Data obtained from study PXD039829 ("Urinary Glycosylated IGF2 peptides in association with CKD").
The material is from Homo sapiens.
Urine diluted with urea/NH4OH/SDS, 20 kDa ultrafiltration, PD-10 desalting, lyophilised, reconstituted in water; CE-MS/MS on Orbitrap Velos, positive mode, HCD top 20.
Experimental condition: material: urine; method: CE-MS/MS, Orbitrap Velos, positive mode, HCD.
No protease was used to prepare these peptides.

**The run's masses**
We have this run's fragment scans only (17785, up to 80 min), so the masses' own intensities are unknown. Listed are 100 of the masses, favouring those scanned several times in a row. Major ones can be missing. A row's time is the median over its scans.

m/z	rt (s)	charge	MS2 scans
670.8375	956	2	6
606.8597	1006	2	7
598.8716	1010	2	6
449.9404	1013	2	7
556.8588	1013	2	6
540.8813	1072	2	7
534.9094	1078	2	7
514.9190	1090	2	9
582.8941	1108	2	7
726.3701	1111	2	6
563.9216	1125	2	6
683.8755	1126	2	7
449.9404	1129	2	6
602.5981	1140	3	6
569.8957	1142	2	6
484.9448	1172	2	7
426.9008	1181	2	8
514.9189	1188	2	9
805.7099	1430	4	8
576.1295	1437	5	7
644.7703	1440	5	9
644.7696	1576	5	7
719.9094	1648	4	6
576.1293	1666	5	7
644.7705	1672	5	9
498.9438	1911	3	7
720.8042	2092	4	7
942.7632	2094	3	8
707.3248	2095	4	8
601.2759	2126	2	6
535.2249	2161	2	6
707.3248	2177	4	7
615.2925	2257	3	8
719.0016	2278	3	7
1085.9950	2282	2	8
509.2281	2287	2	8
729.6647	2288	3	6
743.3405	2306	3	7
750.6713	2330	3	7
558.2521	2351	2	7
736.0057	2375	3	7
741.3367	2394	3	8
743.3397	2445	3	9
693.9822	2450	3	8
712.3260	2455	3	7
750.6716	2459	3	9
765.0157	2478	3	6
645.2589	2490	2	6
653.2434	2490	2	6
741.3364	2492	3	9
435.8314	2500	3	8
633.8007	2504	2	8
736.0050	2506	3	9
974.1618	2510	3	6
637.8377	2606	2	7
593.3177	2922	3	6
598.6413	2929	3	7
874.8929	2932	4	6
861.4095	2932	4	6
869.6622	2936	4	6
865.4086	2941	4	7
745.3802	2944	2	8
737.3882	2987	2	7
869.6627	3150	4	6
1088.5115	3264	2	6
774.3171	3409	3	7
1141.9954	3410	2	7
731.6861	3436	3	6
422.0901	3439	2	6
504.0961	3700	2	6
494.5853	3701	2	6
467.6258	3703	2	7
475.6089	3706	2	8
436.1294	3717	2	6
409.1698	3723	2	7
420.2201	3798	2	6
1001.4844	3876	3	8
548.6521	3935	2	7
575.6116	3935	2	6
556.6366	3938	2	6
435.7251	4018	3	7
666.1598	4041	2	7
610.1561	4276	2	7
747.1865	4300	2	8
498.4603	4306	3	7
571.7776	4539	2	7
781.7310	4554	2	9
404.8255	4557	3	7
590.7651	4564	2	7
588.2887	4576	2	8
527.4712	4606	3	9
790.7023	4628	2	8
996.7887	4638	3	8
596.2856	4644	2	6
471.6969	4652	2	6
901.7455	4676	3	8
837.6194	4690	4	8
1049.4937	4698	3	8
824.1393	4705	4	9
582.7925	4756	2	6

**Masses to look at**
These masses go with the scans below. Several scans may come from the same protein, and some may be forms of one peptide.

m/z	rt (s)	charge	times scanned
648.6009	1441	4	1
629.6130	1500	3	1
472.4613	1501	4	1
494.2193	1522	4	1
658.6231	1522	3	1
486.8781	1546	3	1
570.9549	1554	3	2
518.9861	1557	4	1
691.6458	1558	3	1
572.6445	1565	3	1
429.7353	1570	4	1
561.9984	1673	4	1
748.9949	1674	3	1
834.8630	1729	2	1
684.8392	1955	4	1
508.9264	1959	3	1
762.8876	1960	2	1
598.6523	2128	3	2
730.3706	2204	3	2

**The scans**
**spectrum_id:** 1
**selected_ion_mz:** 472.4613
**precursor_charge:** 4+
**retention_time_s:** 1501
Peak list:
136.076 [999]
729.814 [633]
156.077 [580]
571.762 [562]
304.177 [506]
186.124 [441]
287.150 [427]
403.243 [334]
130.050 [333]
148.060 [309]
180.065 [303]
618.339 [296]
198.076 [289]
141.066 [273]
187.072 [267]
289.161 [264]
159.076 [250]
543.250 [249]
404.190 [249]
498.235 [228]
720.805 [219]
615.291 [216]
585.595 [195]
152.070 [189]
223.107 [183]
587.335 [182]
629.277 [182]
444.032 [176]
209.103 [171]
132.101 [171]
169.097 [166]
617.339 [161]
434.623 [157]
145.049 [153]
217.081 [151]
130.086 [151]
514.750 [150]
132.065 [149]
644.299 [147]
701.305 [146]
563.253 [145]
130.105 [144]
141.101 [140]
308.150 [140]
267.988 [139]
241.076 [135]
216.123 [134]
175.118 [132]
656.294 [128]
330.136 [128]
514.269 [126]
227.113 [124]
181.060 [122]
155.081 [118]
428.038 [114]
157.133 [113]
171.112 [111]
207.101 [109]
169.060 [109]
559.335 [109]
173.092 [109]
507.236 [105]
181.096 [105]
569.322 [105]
Matched peaks:
148.060	y(1) +E
514.750	y(9)(2+)
571.762	y(11)(2+) +GG
629.277	y(12)(2+) +D
701.305	y(14)(2+) +GS
729.814	y(15)(2+) +G
543.250	b(7)
130.050	y(1)-H2O
563.253	y(11)-NH3(2+)
720.805	y(15)-H2O(2+)
Candidate: GGEGKGGSDGGGSHRKEGEE (prob. 90%)
Protein: CD99 antigen (CD99, P14209)

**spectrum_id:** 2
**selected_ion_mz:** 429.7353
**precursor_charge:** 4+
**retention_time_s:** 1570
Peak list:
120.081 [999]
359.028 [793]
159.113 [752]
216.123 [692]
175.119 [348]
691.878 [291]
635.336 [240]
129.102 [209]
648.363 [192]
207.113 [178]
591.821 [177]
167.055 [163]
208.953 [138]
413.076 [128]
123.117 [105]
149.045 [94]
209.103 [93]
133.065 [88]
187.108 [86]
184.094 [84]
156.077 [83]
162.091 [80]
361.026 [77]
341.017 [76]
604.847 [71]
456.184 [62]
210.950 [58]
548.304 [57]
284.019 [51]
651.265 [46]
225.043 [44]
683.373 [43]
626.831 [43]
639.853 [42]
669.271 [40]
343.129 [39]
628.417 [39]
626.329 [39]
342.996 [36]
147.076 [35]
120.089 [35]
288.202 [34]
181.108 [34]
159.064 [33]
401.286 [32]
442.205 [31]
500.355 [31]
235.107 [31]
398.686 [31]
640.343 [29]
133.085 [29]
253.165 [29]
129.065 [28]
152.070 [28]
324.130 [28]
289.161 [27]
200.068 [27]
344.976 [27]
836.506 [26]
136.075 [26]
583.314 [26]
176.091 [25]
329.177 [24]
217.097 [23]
Matched peaks:
288.202	y(2) +RI
401.286	y(3) +L
500.355	y(4) +V
628.417	y(5) +Q
836.506	y(7) +AH
604.847	y(10)(2+) +SER
648.363	y(11)(2+) +S
691.878	y(12)(2+) +S
187.108	b(2) +SV
639.853	y(11)-NH3(2+)
683.373	y(12)-NH3(2+)
159.113	a(2)
120.081	imm F
Candidate: SVFSSSERAHQVLRI (prob. 99%)
Protein: Vitamin K-dependent protein C (PROC, P04070)

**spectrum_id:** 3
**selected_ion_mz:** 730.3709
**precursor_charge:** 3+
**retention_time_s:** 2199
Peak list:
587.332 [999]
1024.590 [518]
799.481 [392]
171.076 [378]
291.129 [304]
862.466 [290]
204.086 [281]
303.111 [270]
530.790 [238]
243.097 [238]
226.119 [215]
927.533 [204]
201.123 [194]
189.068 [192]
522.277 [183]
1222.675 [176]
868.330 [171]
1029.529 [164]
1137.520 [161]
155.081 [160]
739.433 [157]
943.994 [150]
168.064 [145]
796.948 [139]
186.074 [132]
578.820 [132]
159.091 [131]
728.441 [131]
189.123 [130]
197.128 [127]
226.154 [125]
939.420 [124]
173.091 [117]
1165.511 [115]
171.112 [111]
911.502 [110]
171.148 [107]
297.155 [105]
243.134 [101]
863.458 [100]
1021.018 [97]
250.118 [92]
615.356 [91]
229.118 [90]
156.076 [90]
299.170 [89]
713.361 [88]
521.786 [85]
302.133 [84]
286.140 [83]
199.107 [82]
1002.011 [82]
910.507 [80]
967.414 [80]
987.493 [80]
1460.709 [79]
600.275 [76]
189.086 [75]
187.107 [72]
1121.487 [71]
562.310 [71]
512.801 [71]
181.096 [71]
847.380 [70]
Matched peaks:
189.123	y(2) +GL
615.356	y(6)
728.441	y(7) +I
799.481	y(8) +A
927.533	y(9) +Q
1024.590	y(10) +P
512.801	y(10)(2+)
1222.675	y(12) +PT
739.433	y(14)(2+) +RV
796.948	y(15)(2+) +D
862.466	y(16)(2+) +M
943.994	y(17)(2+) +Y
1029.529	y(19)(2+) +GN
189.068	b(2) +MG
303.111	b(3) +N
868.330	b(7)
967.414	b(8) +V
1165.511	b(10) +PT
171.112	y(2)-H2O
299.170	y(3)-H2O
910.507	y(9)-NH3
1021.018	y(19)-NH3(2+)
939.420	a(8)
1137.520	a(10)
297.155	internal PQA
Candidate: MGNYMDRVPTPQAIRAAQGL (prob. 99%)
Protein: Peptidoglycan recognition protein 1 (PGLYRP1, O75594)

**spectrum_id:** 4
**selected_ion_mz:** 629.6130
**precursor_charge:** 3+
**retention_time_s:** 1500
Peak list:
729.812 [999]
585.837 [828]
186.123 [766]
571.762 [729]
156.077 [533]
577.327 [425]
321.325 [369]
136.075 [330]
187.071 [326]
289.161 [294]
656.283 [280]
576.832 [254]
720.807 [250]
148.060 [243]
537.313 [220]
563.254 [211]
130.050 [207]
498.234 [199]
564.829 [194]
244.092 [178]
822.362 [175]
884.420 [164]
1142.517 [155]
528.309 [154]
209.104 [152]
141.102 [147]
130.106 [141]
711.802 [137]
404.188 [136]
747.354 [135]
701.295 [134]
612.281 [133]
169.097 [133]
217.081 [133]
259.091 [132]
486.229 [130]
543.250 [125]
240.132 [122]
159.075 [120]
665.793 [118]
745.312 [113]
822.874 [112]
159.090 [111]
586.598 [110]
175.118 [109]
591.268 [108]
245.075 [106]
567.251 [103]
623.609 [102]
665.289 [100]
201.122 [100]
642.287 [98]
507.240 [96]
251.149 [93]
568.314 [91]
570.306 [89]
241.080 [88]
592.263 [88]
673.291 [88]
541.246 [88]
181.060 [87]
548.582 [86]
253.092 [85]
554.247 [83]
The same neutral mass as scan 1, at another charge and at about the same time. The peaks in common include that scan's b(7), y(1), y(11)(2+), y(14)(2+) and y(15)(2+).
Matched peaks:
148.060	y(1) +E
747.354	y(6)
884.420	y(7) +H
1142.517	y(11)
571.762	y(11)(2+)
701.295	y(14)(2+) +GSD
729.812	y(15)(2+) +G
822.362	y(17)(2+) +GK
548.582	y(17)(3+)
244.092	b(3) +GGE
486.229	b(6) +GKG
543.250	b(7) +G
745.312	b(9) +SD
130.050	y(1)-H2O
259.091	y(2)-H2O
563.254	y(11)-NH3(2+)
720.807	y(15)-H2O(2+)
623.609	precursor-H2O(3+)
Candidate: GGEGKGGSDGGGSHRKEGEE (prob. 90%)
Protein: CD99 antigen (CD99, P14209)

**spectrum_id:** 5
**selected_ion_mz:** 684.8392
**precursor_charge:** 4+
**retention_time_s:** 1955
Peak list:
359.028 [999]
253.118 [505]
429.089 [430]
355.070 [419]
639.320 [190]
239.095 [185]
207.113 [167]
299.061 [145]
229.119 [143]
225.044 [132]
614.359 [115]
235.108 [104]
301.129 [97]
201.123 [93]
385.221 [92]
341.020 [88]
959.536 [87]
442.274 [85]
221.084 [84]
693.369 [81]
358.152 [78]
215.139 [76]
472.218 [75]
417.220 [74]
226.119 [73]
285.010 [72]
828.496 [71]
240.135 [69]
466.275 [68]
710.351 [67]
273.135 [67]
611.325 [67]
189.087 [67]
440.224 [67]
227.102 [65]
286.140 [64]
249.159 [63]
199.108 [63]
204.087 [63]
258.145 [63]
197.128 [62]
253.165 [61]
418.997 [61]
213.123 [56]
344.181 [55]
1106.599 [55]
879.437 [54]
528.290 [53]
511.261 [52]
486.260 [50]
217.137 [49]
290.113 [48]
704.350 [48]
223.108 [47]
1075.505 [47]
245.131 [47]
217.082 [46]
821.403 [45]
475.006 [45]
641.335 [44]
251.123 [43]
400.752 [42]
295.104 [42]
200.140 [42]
Matched peaks:
253.118	y(2) +SF
385.221	b(3) +LRD
486.260	b(4) +T
614.359	b(5) +K
828.496	b(7) +TL
959.536	b(8) +M
1106.599	b(9) +F
821.403	b(14)(2+)
235.108	y(2)-H2O
417.220	y(7)-H2O(2+)
253.165	b(2)-NH3
Candidate: LRDTKTLMFGSYLDDEKNWGLSF (prob. 90%)
Protein: Alpha-1-acid glycoprotein 2 (ORM2, P19652)

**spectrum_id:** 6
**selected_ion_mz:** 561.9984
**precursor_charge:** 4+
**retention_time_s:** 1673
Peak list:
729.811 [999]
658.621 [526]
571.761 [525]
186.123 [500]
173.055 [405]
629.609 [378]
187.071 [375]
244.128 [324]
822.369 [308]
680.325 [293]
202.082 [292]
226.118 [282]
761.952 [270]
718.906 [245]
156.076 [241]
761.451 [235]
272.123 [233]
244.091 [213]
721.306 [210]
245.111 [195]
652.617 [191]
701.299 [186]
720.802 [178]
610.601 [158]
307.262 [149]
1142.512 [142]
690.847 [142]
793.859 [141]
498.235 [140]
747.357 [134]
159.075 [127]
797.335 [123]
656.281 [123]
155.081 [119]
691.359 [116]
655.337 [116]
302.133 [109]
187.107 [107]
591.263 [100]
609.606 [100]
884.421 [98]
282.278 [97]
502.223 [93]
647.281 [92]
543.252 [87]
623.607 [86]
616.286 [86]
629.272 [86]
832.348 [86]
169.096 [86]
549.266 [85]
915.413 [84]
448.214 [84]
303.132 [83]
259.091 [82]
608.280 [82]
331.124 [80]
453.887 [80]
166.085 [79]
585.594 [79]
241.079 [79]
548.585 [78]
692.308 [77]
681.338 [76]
Against scan 4, this peptide measures about 358.15 Da heavier. Recurring here: scan 4's y(6), y(7), y(11), y(11)(2+), y(14)(2+), y(15)(2+), y(17)(2+) and y(17)(3+).
Matched peaks:
591.263	y(5)
747.357	y(6) +R
884.421	y(7) +H
543.252	y(10)(2+) +GGS
1142.512	y(11) +G
571.761	y(11)(2+)
629.272	y(12)(2+) +D
701.299	y(14)(2+) +GS
729.811	y(15)(2+) +G
793.859	y(16)(2+) +K
822.369	y(17)(2+) +G
548.585	y(17)(3+)
915.413	y(19)(2+) +GE
610.601	y(19)(3+)
629.609	y(20)(3+) +G
658.621	y(21)(3+) +S
173.055	b(2) +DG
272.123	b(3) +V
259.091	y(2)-H2O
720.802	y(15)-H2O(2+)
721.306	y(15)-NH3(2+)
244.128	a(3)
159.075	internal GE-CO
169.096	internal VS-H2O
186.123	internal GK
187.071	internal GE
187.107	internal VS
202.082	internal SGG
244.091	internal GGE
331.124	internal SGGE
Candidate: DGVSGGEGKGGSDGGGSHRKEGEE (prob. 99%)
Protein: CD99 antigen (CD99, P14209)

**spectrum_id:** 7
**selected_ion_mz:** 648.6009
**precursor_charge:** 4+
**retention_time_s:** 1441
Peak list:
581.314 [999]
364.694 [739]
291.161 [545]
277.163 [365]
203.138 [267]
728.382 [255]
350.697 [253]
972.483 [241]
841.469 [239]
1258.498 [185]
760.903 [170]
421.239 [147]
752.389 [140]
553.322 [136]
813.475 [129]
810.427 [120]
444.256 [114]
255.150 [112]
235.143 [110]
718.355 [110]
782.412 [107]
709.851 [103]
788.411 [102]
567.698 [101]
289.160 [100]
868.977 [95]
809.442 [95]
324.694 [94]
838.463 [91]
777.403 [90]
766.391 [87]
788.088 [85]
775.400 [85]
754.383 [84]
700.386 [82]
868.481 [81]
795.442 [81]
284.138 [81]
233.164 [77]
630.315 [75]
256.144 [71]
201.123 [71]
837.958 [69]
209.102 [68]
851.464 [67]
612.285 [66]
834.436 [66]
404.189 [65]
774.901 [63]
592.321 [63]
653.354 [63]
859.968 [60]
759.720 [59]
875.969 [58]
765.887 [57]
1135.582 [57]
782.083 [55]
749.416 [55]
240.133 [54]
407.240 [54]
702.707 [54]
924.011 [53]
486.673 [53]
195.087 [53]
Matched peaks:
203.138	y(2) +AL
875.969	y(15)(2+)
444.256	b(4)
581.314	b(5) +H
291.161	b(5)(2+)
728.382	b(6) +F
364.694	b(6)(2+)
841.469	b(7) +L
421.239	b(7)(2+)
809.442	b(13)(2+)
859.968	b(14)(2+) +T
924.011	b(15)(2+) +K
553.322	a(5)
700.386	a(6)
813.475	a(7)
256.144	internal PW-CO
284.138	internal PW
Candidate: TRVSHFLPWIRSHTKEENGLAL (prob. 90%)
Protein: Urokinase-type plasminogen activator (PLAU, P00749)

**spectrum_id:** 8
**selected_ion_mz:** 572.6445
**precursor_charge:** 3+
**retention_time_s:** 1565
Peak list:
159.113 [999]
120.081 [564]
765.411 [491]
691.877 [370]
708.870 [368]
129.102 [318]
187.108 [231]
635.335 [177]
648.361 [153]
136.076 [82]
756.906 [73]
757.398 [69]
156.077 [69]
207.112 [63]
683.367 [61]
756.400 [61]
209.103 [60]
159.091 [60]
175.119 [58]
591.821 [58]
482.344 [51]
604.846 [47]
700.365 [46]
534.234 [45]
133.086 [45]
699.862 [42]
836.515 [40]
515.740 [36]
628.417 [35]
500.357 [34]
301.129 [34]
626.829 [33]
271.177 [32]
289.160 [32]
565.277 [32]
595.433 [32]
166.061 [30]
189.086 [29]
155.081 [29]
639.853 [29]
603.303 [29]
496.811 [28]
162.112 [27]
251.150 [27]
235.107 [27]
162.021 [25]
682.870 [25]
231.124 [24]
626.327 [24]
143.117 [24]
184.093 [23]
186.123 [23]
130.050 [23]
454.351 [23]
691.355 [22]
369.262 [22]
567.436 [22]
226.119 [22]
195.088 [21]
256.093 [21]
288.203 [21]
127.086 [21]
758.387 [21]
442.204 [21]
Same neutral mass as scan 2, in a different charge state and at about the same time. Recurring here: scan 2's b(2), y(2), y(4), y(5), y(7), y(10)(2+), y(11)(2+) and y(12)(2+).
Matched peaks:
288.203	y(2) +RI
500.357	y(4) +VL
628.417	y(5) +Q
836.515	y(7) +AH
496.811	y(8)(2+) +R
604.846	y(10)(2+) +SE
648.361	y(11)(2+) +S
691.877	y(12)(2+) +S
765.411	y(13)(2+) +F
187.108	b(2) +SV
271.177	y(2)-NH3
482.344	y(4)-H2O
639.853	y(11)-NH3(2+)
682.870	y(12)-H2O(2+)
683.367	y(12)-NH3(2+)
756.400	y(13)-H2O(2+)
756.906	y(13)-NH3(2+)
159.113	a(2)
207.112	internal FS-CO
209.103	internal AH
235.107	internal FS
369.262	internal VLR
120.081	imm F
Candidate: SVFSSSERAHQVLRI (prob. 99%)
Protein: Vitamin K-dependent protein C (PROC, P04070)

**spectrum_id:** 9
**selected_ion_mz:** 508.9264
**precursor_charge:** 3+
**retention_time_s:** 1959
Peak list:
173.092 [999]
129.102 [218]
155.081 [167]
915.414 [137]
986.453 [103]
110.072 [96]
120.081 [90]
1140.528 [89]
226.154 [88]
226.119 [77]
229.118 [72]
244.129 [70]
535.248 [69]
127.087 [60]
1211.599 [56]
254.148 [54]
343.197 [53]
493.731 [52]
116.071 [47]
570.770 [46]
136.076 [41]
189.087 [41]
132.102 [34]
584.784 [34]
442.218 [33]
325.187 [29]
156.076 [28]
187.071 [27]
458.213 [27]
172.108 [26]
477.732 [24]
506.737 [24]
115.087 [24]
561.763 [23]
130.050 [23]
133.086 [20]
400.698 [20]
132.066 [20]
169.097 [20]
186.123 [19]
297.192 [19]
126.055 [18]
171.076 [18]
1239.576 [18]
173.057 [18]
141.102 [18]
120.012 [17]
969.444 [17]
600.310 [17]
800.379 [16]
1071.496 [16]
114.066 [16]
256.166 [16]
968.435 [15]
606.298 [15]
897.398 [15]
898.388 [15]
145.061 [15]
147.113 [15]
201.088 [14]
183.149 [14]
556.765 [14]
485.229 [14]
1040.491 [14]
Matched peaks:
173.092	y(2) +PG
600.310	b(5)
800.379	b(7) +EA
400.698	b(7)(2+)
915.414	b(8) +D
458.213	b(8)(2+)
986.453	b(9) +A
493.731	b(9)(2+)
1140.528	b(11) +PG
570.770	b(11)(2+)
155.081	y(2)-H2O
897.398	b(8)-H2O
898.388	b(8)-NH3
968.435	b(9)-H2O
561.763	b(11)-H2O(2+)
141.102	internal AP-CO
169.097	internal AP
187.071	internal EG
201.088	internal EA
226.119	internal APG
254.148	internal PGV
325.187	internal APGV
969.444	b(9)-H2O isotope
Candidate: RKEGEEADAPGVIPG (prob. 99%)
Protein: CD99 antigen (CD99, P14209)

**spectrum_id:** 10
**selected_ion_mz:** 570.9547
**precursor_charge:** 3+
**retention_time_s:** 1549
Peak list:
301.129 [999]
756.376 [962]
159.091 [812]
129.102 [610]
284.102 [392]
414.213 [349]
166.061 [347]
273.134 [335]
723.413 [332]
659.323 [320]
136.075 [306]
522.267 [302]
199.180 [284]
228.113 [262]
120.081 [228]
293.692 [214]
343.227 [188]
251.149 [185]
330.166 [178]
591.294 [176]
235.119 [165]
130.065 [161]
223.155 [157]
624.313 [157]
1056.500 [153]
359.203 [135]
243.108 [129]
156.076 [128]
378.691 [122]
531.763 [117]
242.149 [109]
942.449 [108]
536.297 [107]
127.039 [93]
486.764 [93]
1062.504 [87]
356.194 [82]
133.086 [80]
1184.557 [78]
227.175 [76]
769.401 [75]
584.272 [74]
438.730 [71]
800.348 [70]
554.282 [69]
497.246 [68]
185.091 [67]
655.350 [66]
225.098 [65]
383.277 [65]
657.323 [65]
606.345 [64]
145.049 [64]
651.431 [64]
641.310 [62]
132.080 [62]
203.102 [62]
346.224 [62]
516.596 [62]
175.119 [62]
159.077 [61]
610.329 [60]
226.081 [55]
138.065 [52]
Matched peaks:
203.102	y(2) +SP
359.203	y(3) +R
522.267	y(4) +Y
659.323	y(5) +H
330.166	y(5)(2+)
756.376	y(6) +P
378.691	y(6)(2+)
942.449	y(7) +W
1056.500	y(8) +N
1184.557	y(9) +Q
516.596	y(12)(3+) +HLI
301.129	b(2) +YH
414.213	b(3) +L
655.350	b(5) +IQ
769.401	b(6) +N
185.091	y(2)-H2O
641.310	y(5)-H2O
584.272	y(9)-NH3(2+)
273.134	a(2)
199.180	internal LI-CO
223.155	internal HL-CO
227.175	internal LI
235.119	internal PH
242.149	internal IQ
243.108	internal QN
251.149	internal HL
356.194	internal IQN
554.282	internal PHYR
136.075	imm Y
159.091	imm W
Candidate: YHLIQNWPHYRSP (prob. 99%)
Protein: Peptidoglycan recognition protein 1 (PGLYRP1, O75594)

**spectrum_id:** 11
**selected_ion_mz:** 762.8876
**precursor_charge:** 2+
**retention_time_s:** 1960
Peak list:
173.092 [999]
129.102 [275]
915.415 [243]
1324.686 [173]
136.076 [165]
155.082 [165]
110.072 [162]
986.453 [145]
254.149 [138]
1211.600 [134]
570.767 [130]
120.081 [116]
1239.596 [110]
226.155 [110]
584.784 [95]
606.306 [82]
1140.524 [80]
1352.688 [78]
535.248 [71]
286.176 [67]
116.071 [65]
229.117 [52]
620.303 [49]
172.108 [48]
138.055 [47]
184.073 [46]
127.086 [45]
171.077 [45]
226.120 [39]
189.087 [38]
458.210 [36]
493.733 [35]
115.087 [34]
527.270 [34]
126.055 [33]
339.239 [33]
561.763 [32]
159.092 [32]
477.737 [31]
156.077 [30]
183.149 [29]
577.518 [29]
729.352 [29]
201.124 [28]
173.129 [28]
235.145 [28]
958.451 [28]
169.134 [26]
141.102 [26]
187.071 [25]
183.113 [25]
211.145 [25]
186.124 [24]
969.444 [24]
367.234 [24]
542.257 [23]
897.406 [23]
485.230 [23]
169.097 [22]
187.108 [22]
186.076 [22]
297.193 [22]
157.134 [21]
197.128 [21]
Same neutral mass as scan 9, in a different charge state and at about the same time. Recurring here: that scan's b(8), b(8)(2+), b(9), b(9)(2+), b(11), b(11)(2+) and y(2).
Matched peaks:
173.092	y(2) +PG
286.176	y(3) +I
729.352	b(6)
915.415	b(8) +AD
458.210	b(8)(2+)
986.453	b(9) +A
493.733	b(9)(2+)
542.257	b(10)(2+) +P
1140.524	b(11) +G
570.767	b(11)(2+)
1239.596	b(12) +V
620.303	b(12)(2+)
1352.688	b(13) +I
155.082	y(2)-H2O
367.234	y(4)-H2O
897.406	b(8)-H2O
561.763	b(11)-H2O(2+)
1211.600	a(12)
1324.686	a(13)
141.102	internal AP-CO
169.097	internal AP
183.149	internal IP-CO
187.071	internal EG
211.145	internal IP
226.120	internal APG
254.149	internal PGV
Candidate: RKEGEEADAPGVIPG (prob. 99%)
Protein: CD99 antigen (CD99, P14209)

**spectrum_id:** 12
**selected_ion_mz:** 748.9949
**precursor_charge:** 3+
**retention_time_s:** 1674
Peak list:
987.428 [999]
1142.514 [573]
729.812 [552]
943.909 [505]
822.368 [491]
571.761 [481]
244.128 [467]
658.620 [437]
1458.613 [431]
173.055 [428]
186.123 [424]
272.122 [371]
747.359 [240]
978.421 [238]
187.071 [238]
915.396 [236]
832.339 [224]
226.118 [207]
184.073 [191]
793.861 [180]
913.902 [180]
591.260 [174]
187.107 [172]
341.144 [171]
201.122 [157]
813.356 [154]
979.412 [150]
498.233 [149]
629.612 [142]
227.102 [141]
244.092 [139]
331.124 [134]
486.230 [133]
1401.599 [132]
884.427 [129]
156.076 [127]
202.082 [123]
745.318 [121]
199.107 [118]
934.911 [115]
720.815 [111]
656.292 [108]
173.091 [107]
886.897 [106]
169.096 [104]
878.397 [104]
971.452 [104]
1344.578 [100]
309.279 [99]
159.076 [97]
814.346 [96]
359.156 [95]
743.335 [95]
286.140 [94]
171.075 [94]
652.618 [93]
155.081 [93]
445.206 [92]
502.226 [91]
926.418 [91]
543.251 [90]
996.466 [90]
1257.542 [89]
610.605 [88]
The same neutral mass as scan 6, in a different charge state and at about the same time. Recurring here: that scan's y(10)(2+), y(11), y(11)(2+), y(15)(2+), y(16)(2+), y(17)(2+), y(19)(2+) and y(21)(3+).
Matched peaks:
591.260	y(5)
747.359	y(6) +R
884.427	y(7) +H
971.452	y(8) +S
486.230	y(8)(2+)
543.251	y(10)(2+) +GG
1142.514	y(11) +G
571.761	y(11)(2+)
1257.542	y(12) +D
1344.578	y(13) +S
1401.599	y(14) +G
1458.613	y(15) +G
729.812	y(15)(2+)
793.861	y(16)(2+) +K
822.368	y(17)(2+) +G
886.897	y(18)(2+) +E
915.396	y(19)(2+) +G
943.909	y(20)(2+) +G
987.428	y(21)(2+) +S
658.620	y(21)(3+)
173.055	b(2) +DG
272.122	b(3) +V
359.156	b(4) +S
720.815	y(15)-H2O(2+)
813.356	y(17)-H2O(2+)
934.911	y(20)-H2O(2+)
978.421	y(21)-H2O(2+)
341.144	b(4)-H2O
244.128	a(3)
159.076	internal GE-CO
169.096	internal VS-H2O
184.073	internal SGG-H2O
186.123	internal GK
187.071	internal GE
187.107	internal VS
202.082	internal SGG
244.092	internal GGE
331.124	internal SGGE
Candidate: DGVSGGEGKGGSDGGGSHRKEGEE (prob. 99%)
Protein: CD99 antigen (CD99, P14209)

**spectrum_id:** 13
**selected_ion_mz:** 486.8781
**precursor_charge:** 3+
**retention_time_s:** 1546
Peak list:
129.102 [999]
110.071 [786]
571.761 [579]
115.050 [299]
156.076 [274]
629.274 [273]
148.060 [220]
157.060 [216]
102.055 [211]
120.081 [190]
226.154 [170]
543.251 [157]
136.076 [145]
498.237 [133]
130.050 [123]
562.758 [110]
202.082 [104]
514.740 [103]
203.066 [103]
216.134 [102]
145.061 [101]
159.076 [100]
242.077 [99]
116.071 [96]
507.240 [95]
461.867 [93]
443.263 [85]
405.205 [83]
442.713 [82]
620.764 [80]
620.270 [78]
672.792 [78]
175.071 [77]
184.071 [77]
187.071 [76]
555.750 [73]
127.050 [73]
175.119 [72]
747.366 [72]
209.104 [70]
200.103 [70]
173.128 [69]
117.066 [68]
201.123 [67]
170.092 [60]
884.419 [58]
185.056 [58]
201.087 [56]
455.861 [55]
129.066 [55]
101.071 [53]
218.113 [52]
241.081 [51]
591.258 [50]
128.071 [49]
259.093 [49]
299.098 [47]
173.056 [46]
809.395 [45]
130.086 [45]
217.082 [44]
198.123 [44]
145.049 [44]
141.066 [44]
Relative to scan 1, the neutral mass is about 428.20 Da lighter. The peaks in common include that scan's y(1), y(9)(2+), y(11)(2+) and y(12)(2+). Shifted by that mass: that scan's b(7) to 115.050 (b(2) here).
Matched peaks:
148.060	y(1) +E
591.258	y(5)
747.366	y(6) +R
884.419	y(7) +H
442.713	y(7)(2+)
514.740	y(9)(2+) +GS
543.251	y(10)(2+) +G
571.761	y(11)(2+) +G
629.274	y(12)(2+) +D
672.792	y(13)(2+) +S
115.050	b(2) +GG
202.082	b(3) +S
130.050	y(1)-H2O
259.093	y(2)-H2O
562.758	y(11)-H2O(2+)
620.270	y(12)-H2O(2+)
620.764	y(12)-NH3(2+)
184.071	b(3)-H2O
299.098	b(4)-H2O
117.066	internal GS-CO
127.050	internal GS-H2O
145.061	internal GS
159.076	internal EG-CO
173.056	internal DG
175.071	internal SD-CO
185.056	internal SD-H2O
187.071	internal EG
203.066	internal SD
102.055	imm E
110.071	imm H
Candidate: GGSDGGGSHRKEGEE (prob. 99%)
Protein: CD99 antigen (CD99, P14209)

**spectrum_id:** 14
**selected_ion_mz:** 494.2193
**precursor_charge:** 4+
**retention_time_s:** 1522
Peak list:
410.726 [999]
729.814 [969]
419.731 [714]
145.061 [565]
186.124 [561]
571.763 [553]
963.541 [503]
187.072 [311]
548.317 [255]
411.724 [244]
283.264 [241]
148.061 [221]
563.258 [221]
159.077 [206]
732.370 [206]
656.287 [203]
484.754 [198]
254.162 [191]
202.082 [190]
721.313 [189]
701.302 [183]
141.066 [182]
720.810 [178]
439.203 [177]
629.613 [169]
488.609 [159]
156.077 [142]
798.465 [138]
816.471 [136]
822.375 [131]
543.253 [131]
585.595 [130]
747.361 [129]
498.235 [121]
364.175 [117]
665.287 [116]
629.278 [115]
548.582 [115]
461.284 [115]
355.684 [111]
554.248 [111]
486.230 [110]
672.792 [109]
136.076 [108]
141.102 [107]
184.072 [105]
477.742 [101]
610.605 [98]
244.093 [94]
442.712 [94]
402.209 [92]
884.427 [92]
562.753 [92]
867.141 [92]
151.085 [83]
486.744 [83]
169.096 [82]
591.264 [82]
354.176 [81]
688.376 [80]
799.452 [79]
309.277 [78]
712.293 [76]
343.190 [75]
Against scan 4, this peptide measures about 87.03 Da heavier. The peaks in common include that scan's y(1), y(6), y(7), y(11)(2+), y(14)(2+), y(15)(2+), y(17)(2+) and y(17)(3+).
Matched peaks:
148.061	y(1) +E
591.264	y(5)
747.361	y(6) +R
884.427	y(7) +H
442.712	y(7)(2+)
486.230	y(8)(2+) +S
543.253	y(10)(2+) +GG
571.763	y(11)(2+) +G
629.278	y(12)(2+) +D
672.792	y(13)(2+) +S
701.302	y(14)(2+) +G
729.814	y(15)(2+) +G
822.375	y(17)(2+) +GK
548.582	y(17)(3+)
610.605	y(19)(3+) +GE
629.613	y(20)(3+) +G
145.061	b(2) +SG
202.082	b(3) +G
562.753	y(11)-H2O(2+)
720.810	y(15)-H2O(2+)
184.072	b(3)-H2O
498.235	b(6)-H2O
244.093	internal GGE
721.313	y(15)-H2O(2+) isotope
Candidate: SGGEGKGGSDGGGSHRKEGEE (prob. 99%)
Protein: CD99 antigen (CD99, P14209)

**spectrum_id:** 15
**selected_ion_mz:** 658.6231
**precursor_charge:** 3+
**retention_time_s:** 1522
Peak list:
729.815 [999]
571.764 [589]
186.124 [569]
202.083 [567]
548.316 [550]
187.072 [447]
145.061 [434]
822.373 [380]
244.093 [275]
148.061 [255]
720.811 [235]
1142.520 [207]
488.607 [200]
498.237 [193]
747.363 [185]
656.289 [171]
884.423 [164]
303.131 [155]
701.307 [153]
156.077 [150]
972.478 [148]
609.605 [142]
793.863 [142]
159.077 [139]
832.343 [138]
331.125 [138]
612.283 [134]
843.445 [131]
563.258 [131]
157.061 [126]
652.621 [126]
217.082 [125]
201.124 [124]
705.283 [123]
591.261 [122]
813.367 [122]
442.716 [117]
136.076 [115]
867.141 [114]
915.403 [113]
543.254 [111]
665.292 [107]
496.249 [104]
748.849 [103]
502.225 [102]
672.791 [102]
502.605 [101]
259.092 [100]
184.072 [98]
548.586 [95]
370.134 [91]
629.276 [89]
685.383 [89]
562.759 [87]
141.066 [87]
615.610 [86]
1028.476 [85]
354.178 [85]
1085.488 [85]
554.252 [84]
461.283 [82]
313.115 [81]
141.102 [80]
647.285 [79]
The same neutral mass as scan 14, at another charge and at about the same time. Shared peaks include scan 14's y(7)(2+), y(10)(2+), y(11)(2+), y(12)(2+), y(13)(2+), y(14)(2+), y(15)(2+) and y(17)(2+).
Matched peaks:
148.061	y(1) +E
591.261	y(5)
747.363	y(6) +R
884.423	y(7) +H
442.716	y(7)(2+)
1028.476	y(9) +GS
543.254	y(10)(2+) +G
1142.520	y(11) +G
571.764	y(11)(2+)
629.276	y(12)(2+) +D
672.791	y(13)(2+) +S
701.307	y(14)(2+) +G
729.815	y(15)(2+) +G
793.863	y(16)(2+) +K
822.373	y(17)(2+) +G
915.403	y(19)(2+) +GE
145.061	b(2) +SG
202.083	b(3) +G
331.125	b(4) +E
832.343	b(10)
259.092	y(2)-H2O
562.759	y(11)-H2O(2+)
720.811	y(15)-H2O(2+)
813.367	y(17)-H2O(2+)
184.072	b(3)-H2O
313.115	b(4)-H2O
370.134	b(5)-H2O
498.237	b(6)-H2O
303.131	a(4)
652.621	precursor-H2O(3+)
159.077	internal GE-CO
186.124	internal GK
187.072	internal GE
244.093	internal GGE
Candidate: SGGEGKGGSDGGGSHRKEGEE (prob. 99%)
Protein: CD99 antigen (CD99, P14209)

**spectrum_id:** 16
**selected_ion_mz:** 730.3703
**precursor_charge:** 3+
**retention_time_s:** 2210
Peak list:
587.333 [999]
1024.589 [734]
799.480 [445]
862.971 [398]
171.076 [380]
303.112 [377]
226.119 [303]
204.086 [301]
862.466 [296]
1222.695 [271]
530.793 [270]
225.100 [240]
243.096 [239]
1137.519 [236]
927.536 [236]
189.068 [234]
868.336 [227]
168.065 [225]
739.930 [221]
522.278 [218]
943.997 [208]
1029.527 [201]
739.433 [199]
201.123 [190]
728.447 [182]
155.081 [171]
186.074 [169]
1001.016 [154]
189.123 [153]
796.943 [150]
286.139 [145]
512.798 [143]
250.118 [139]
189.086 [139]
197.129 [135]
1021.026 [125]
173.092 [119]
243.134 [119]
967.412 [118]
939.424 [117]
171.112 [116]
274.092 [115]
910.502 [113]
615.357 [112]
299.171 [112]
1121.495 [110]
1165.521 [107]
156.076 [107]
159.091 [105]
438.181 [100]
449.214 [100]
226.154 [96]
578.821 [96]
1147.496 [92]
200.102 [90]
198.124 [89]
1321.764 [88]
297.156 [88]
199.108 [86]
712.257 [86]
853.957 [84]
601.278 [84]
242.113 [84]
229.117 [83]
The same precursor as scan 3 and at about the same time. Shared peaks include scan 3's y(10), y(10)(2+), y(12), y(14)(2+), y(15)(2+), y(16)(2+), y(17)(2+) and y(19)(2+).
Matched peaks:
189.123	y(2) +GL
615.357	y(6)
728.447	y(7) +I
799.480	y(8) +A
927.536	y(9) +Q
1024.589	y(10) +P
512.798	y(10)(2+)
1222.695	y(12) +PT
1321.764	y(13) +V
739.433	y(14)(2+) +R
796.943	y(15)(2+) +D
862.466	y(16)(2+) +M
943.997	y(17)(2+) +Y
1001.016	y(18)(2+) +N
1029.527	y(19)(2+) +G
189.068	b(2) +MG
303.112	b(3) +N
868.336	b(7)
967.412	b(8) +V
1165.521	b(10) +PT
171.112	y(2)-H2O
299.171	y(3)-H2O
910.502	y(9)-NH3
853.957	y(16)-NH3(2+)
1021.026	y(19)-NH3(2+)
1147.496	b(10)-H2O
1137.519	a(10)
197.129	internal VP
198.124	internal PQ-CO
199.108	internal PT
200.102	internal QA
226.119	internal PQ
297.156	internal PQA
739.930	y(14)(2+) isotope
862.971	y(16)(2+) isotope
Candidate: MGNYMDRVPTPQAIRAAQGL (prob. 99%)
Protein: Peptidoglycan recognition protein 1 (PGLYRP1, O75594)

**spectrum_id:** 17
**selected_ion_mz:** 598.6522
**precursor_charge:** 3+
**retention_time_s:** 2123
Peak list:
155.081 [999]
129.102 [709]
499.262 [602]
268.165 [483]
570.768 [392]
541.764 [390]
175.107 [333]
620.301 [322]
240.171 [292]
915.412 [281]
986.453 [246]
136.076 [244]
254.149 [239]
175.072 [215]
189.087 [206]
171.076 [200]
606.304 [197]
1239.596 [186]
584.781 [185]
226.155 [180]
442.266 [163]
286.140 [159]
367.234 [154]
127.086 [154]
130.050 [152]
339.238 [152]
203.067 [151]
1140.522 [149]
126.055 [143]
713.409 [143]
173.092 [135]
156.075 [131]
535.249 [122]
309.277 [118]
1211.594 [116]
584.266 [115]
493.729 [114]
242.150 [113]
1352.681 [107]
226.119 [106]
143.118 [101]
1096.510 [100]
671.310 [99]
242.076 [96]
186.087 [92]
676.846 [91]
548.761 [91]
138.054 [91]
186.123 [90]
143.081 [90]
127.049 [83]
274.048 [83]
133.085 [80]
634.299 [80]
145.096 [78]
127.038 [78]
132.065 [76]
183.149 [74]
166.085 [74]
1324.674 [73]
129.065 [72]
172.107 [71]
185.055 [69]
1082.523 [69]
Compared with scan 11, the neutral mass is about 269.17 Da heavier. Recurring here: scan 11's b(8), b(9), b(9)(2+), b(11), b(11)(2+), b(12), b(12)(2+) and b(13). Shifted by that mass, divided by the ion's charge: that scan's b(10)(2+) to 676.846 (b(13)(2+) here), y(2) to 442.266 (y(5) here).
Matched peaks:
175.107	y(2) +VG
442.266	y(5) +PGI
915.412	b(8)
986.453	b(9) +A
493.729	b(9)(2+)
1140.522	b(11) +PG
570.768	b(11)(2+)
1239.596	b(12) +V
620.301	b(12)(2+)
1352.681	b(13) +I
676.846	b(13)(2+)
1211.594	a(12)
226.119	internal APG
254.149	internal PGV
268.165	internal IPG
367.234	internal PGVI
Candidate: RKEGEEADAPGVIPGIVG (prob. 90%)
Protein: CD99 antigen (CD99, P14209)

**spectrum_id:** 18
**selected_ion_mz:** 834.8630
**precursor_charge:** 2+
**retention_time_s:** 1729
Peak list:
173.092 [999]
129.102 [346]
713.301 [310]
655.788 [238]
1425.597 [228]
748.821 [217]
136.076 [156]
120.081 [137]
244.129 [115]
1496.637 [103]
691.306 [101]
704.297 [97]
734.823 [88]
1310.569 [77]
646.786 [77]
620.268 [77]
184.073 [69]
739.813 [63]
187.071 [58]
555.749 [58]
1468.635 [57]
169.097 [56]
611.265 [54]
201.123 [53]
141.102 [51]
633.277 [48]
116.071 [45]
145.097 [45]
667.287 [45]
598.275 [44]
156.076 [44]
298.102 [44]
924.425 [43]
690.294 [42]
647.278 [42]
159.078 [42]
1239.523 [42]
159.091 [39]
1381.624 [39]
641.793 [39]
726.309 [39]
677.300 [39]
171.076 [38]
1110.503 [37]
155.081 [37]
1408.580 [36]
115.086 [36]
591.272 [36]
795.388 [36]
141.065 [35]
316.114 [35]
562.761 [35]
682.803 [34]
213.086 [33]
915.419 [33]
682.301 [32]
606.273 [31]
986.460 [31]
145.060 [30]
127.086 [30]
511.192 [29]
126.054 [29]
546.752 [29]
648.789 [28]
Matched peaks:
173.092	y(2) +PG
244.129	y(3) +A
511.192	b(6)
667.287	b(7) +R
795.388	b(8) +K
924.425	b(9) +E
555.749	b(11)(2+) +GE
1239.523	b(12) +E
620.268	b(12)(2+)
1310.569	b(13) +A
655.788	b(13)(2+)
1425.597	b(14) +D
713.301	b(14)(2+)
1496.637	b(15) +A
748.821	b(15)(2+)
155.081	y(2)-H2O
611.265	b(12)-H2O(2+)
646.786	b(13)-H2O(2+)
647.278	b(13)-NH3(2+)
1408.580	b(14)-NH3
704.297	b(14)-H2O(2+)
739.813	b(15)-H2O(2+)
145.060	a(2)
1468.635	a(15)
141.102	internal AP-CO
159.078	internal EG-CO
169.097	internal AP
187.071	internal EG
298.102	internal EGE-H2O
316.114	internal EGE
Candidate: DGGGSHRKEGEEADAPG (prob. 99%)
Protein: CD99 antigen (CD99, P14209)

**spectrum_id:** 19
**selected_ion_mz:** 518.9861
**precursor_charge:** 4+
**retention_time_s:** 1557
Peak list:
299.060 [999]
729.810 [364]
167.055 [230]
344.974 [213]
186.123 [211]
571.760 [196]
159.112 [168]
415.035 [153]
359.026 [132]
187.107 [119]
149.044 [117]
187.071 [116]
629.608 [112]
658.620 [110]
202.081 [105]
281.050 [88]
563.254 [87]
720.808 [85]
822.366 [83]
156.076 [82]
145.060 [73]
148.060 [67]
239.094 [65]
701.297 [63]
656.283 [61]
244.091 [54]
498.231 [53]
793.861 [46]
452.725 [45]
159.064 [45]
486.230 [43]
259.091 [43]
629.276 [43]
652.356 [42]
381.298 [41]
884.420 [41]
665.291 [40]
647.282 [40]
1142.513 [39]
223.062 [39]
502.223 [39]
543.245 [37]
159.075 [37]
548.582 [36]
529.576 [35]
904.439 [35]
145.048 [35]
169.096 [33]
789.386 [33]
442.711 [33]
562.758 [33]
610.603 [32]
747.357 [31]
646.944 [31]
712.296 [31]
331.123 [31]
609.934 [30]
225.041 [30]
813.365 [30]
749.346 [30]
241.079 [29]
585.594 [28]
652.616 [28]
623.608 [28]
Relative to scan 14, this peptide measures about 99.07 Da heavier. The peaks in common include scan 14's y(11)(2+), y(12)(2+), y(14)(2+), y(15)(2+), y(17)(2+), y(17)(3+), y(19)(3+) and y(20)(3+).
Matched peaks:
148.060	y(1) +E
747.357	y(6)
884.420	y(7) +H
442.711	y(7)(2+)
486.230	y(8)(2+) +S
543.245	y(10)(2+) +GG
1142.513	y(11) +G
571.760	y(11)(2+)
629.276	y(12)(2+) +D
701.297	y(14)(2+) +GS
729.810	y(15)(2+) +G
793.861	y(16)(2+) +K
529.576	y(16)(3+)
822.366	y(17)(2+) +G
548.582	y(17)(3+)
610.603	y(19)(3+) +GE
629.608	y(20)(3+) +G
658.620	y(21)(3+) +S
187.107	b(2) +VS
259.091	y(2)-H2O
562.758	y(11)-H2O(2+)
563.254	y(11)-NH3(2+)
720.808	y(15)-H2O(2+)
813.365	y(17)-H2O(2+)
169.096	b(2)-H2O
159.112	a(2)
202.081	internal SGG
244.091	internal GGE
331.123	internal SGGE
Candidate: VSGGEGKGGSDGGGSHRKEGEE (prob. 99%)
Protein: CD99 antigen (CD99, P14209)

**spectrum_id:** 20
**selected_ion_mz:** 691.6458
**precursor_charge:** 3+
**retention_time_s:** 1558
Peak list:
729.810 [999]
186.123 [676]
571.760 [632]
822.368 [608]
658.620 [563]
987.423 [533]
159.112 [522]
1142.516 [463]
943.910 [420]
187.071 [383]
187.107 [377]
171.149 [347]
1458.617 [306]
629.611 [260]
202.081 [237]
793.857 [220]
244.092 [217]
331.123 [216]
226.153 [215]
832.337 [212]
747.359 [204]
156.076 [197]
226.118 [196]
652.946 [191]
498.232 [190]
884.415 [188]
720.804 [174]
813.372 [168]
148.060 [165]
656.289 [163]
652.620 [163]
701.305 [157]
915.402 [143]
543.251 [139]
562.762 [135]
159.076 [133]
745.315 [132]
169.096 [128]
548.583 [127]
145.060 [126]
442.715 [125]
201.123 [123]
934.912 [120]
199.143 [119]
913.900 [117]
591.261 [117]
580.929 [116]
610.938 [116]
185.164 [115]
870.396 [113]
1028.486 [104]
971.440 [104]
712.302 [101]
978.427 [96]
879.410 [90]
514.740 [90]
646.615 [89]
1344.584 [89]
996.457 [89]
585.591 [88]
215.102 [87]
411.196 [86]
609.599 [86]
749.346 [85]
The same neutral mass as scan 19, at another charge and at about the same time. Recurring here: that scan's y(11), y(11)(2+), y(14)(2+), y(15)(2+), y(16)(2+), y(17)(2+), y(20)(3+) and y(21)(3+).
Matched peaks:
148.060	y(1) +E
591.261	y(5)
747.359	y(6) +R
884.415	y(7) +H
442.715	y(7)(2+)
971.440	y(8) +S
1028.486	y(9) +G
514.740	y(9)(2+)
543.251	y(10)(2+) +G
1142.516	y(11) +G
571.760	y(11)(2+)
1344.584	y(13) +SD
701.305	y(14)(2+) +G
1458.617	y(15) +G
729.810	y(15)(2+)
793.857	y(16)(2+) +K
822.368	y(17)(2+) +G
915.402	y(19)(2+) +GE
943.910	y(20)(2+) +G
629.611	y(20)(3+)
987.423	y(21)(2+) +S
658.620	y(21)(3+)
187.107	b(2) +VS
870.396	b(19)(2+)
562.762	y(11)-H2O(2+)
720.804	y(15)-H2O(2+)
813.372	y(17)-H2O(2+)
934.912	y(20)-H2O(2+)
978.427	y(21)-H2O(2+)
169.096	b(2)-H2O
226.118	b(3)-H2O
159.112	a(2)
145.060	internal SG
159.076	internal GE-CO
186.123	internal GK
187.071	internal GE
202.081	internal SGG
244.092	internal GGE
331.123	internal SGGE
Candidate: VSGGEGKGGSDGGGSHRKEGEE (prob. 99%)
Protein: CD99 antigen (CD99, P14209)

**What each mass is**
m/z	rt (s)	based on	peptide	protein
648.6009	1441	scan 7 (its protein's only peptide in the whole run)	TRVSHFLPWIRSHTKEENGLAL	PLAU (rests on one peptide)
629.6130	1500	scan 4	GGEGKGGSDGGGSHRKEGEE	CD99
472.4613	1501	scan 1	GGEGKGGSDGGGSHRKEGEE	CD99
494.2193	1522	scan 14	SGGEGKGGSDGGGSHRKEGEE	CD99
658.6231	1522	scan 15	SGGEGKGGSDGGGSHRKEGEE	CD99
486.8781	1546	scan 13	GGSDGGGSHRKEGEE	CD99
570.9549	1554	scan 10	YHLIQNWPHYRSP	PGLYRP1
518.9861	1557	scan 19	VSGGEGKGGSDGGGSHRKEGEE	CD99
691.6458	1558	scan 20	VSGGEGKGGSDGGGSHRKEGEE	CD99
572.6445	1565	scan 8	SVFSSSERAHQVLRI	PROC
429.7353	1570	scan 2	SVFSSSERAHQVLRI	PROC
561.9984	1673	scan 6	DGVSGGEGKGGSDGGGSHRKEGEE	CD99
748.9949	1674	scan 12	DGVSGGEGKGGSDGGGSHRKEGEE	CD99
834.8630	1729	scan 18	DGGGSHRKEGEEADAPG	CD99
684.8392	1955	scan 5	LRDTKTLMFGSYLDDEKNWGLSF	ORM2
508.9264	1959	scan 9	RKEGEEADAPGVIPG	CD99
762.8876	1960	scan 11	RKEGEEADAPGVIPG	CD99
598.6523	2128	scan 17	RKEGEEADAPGVIPGIVG	CD99
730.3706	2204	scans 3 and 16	MGNYMDRVPTPQAIRAAQGL	PGLYRP1

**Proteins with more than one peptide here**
- Scans 1, 4, 6, 9, 11, 12, 13, 14, 15, 17, 18, 19 and 20: 8 peptides of CD99 antigen (CD99, P14209). These scans cover residues 97-132 of its 185 residues.
- Scans 3, 10 and 16: 2 peptides of Peptidoglycan recognition protein 1 (PGLYRP1, O75594). These scans cover residues 132-151 and 184-196 of its 196 residues.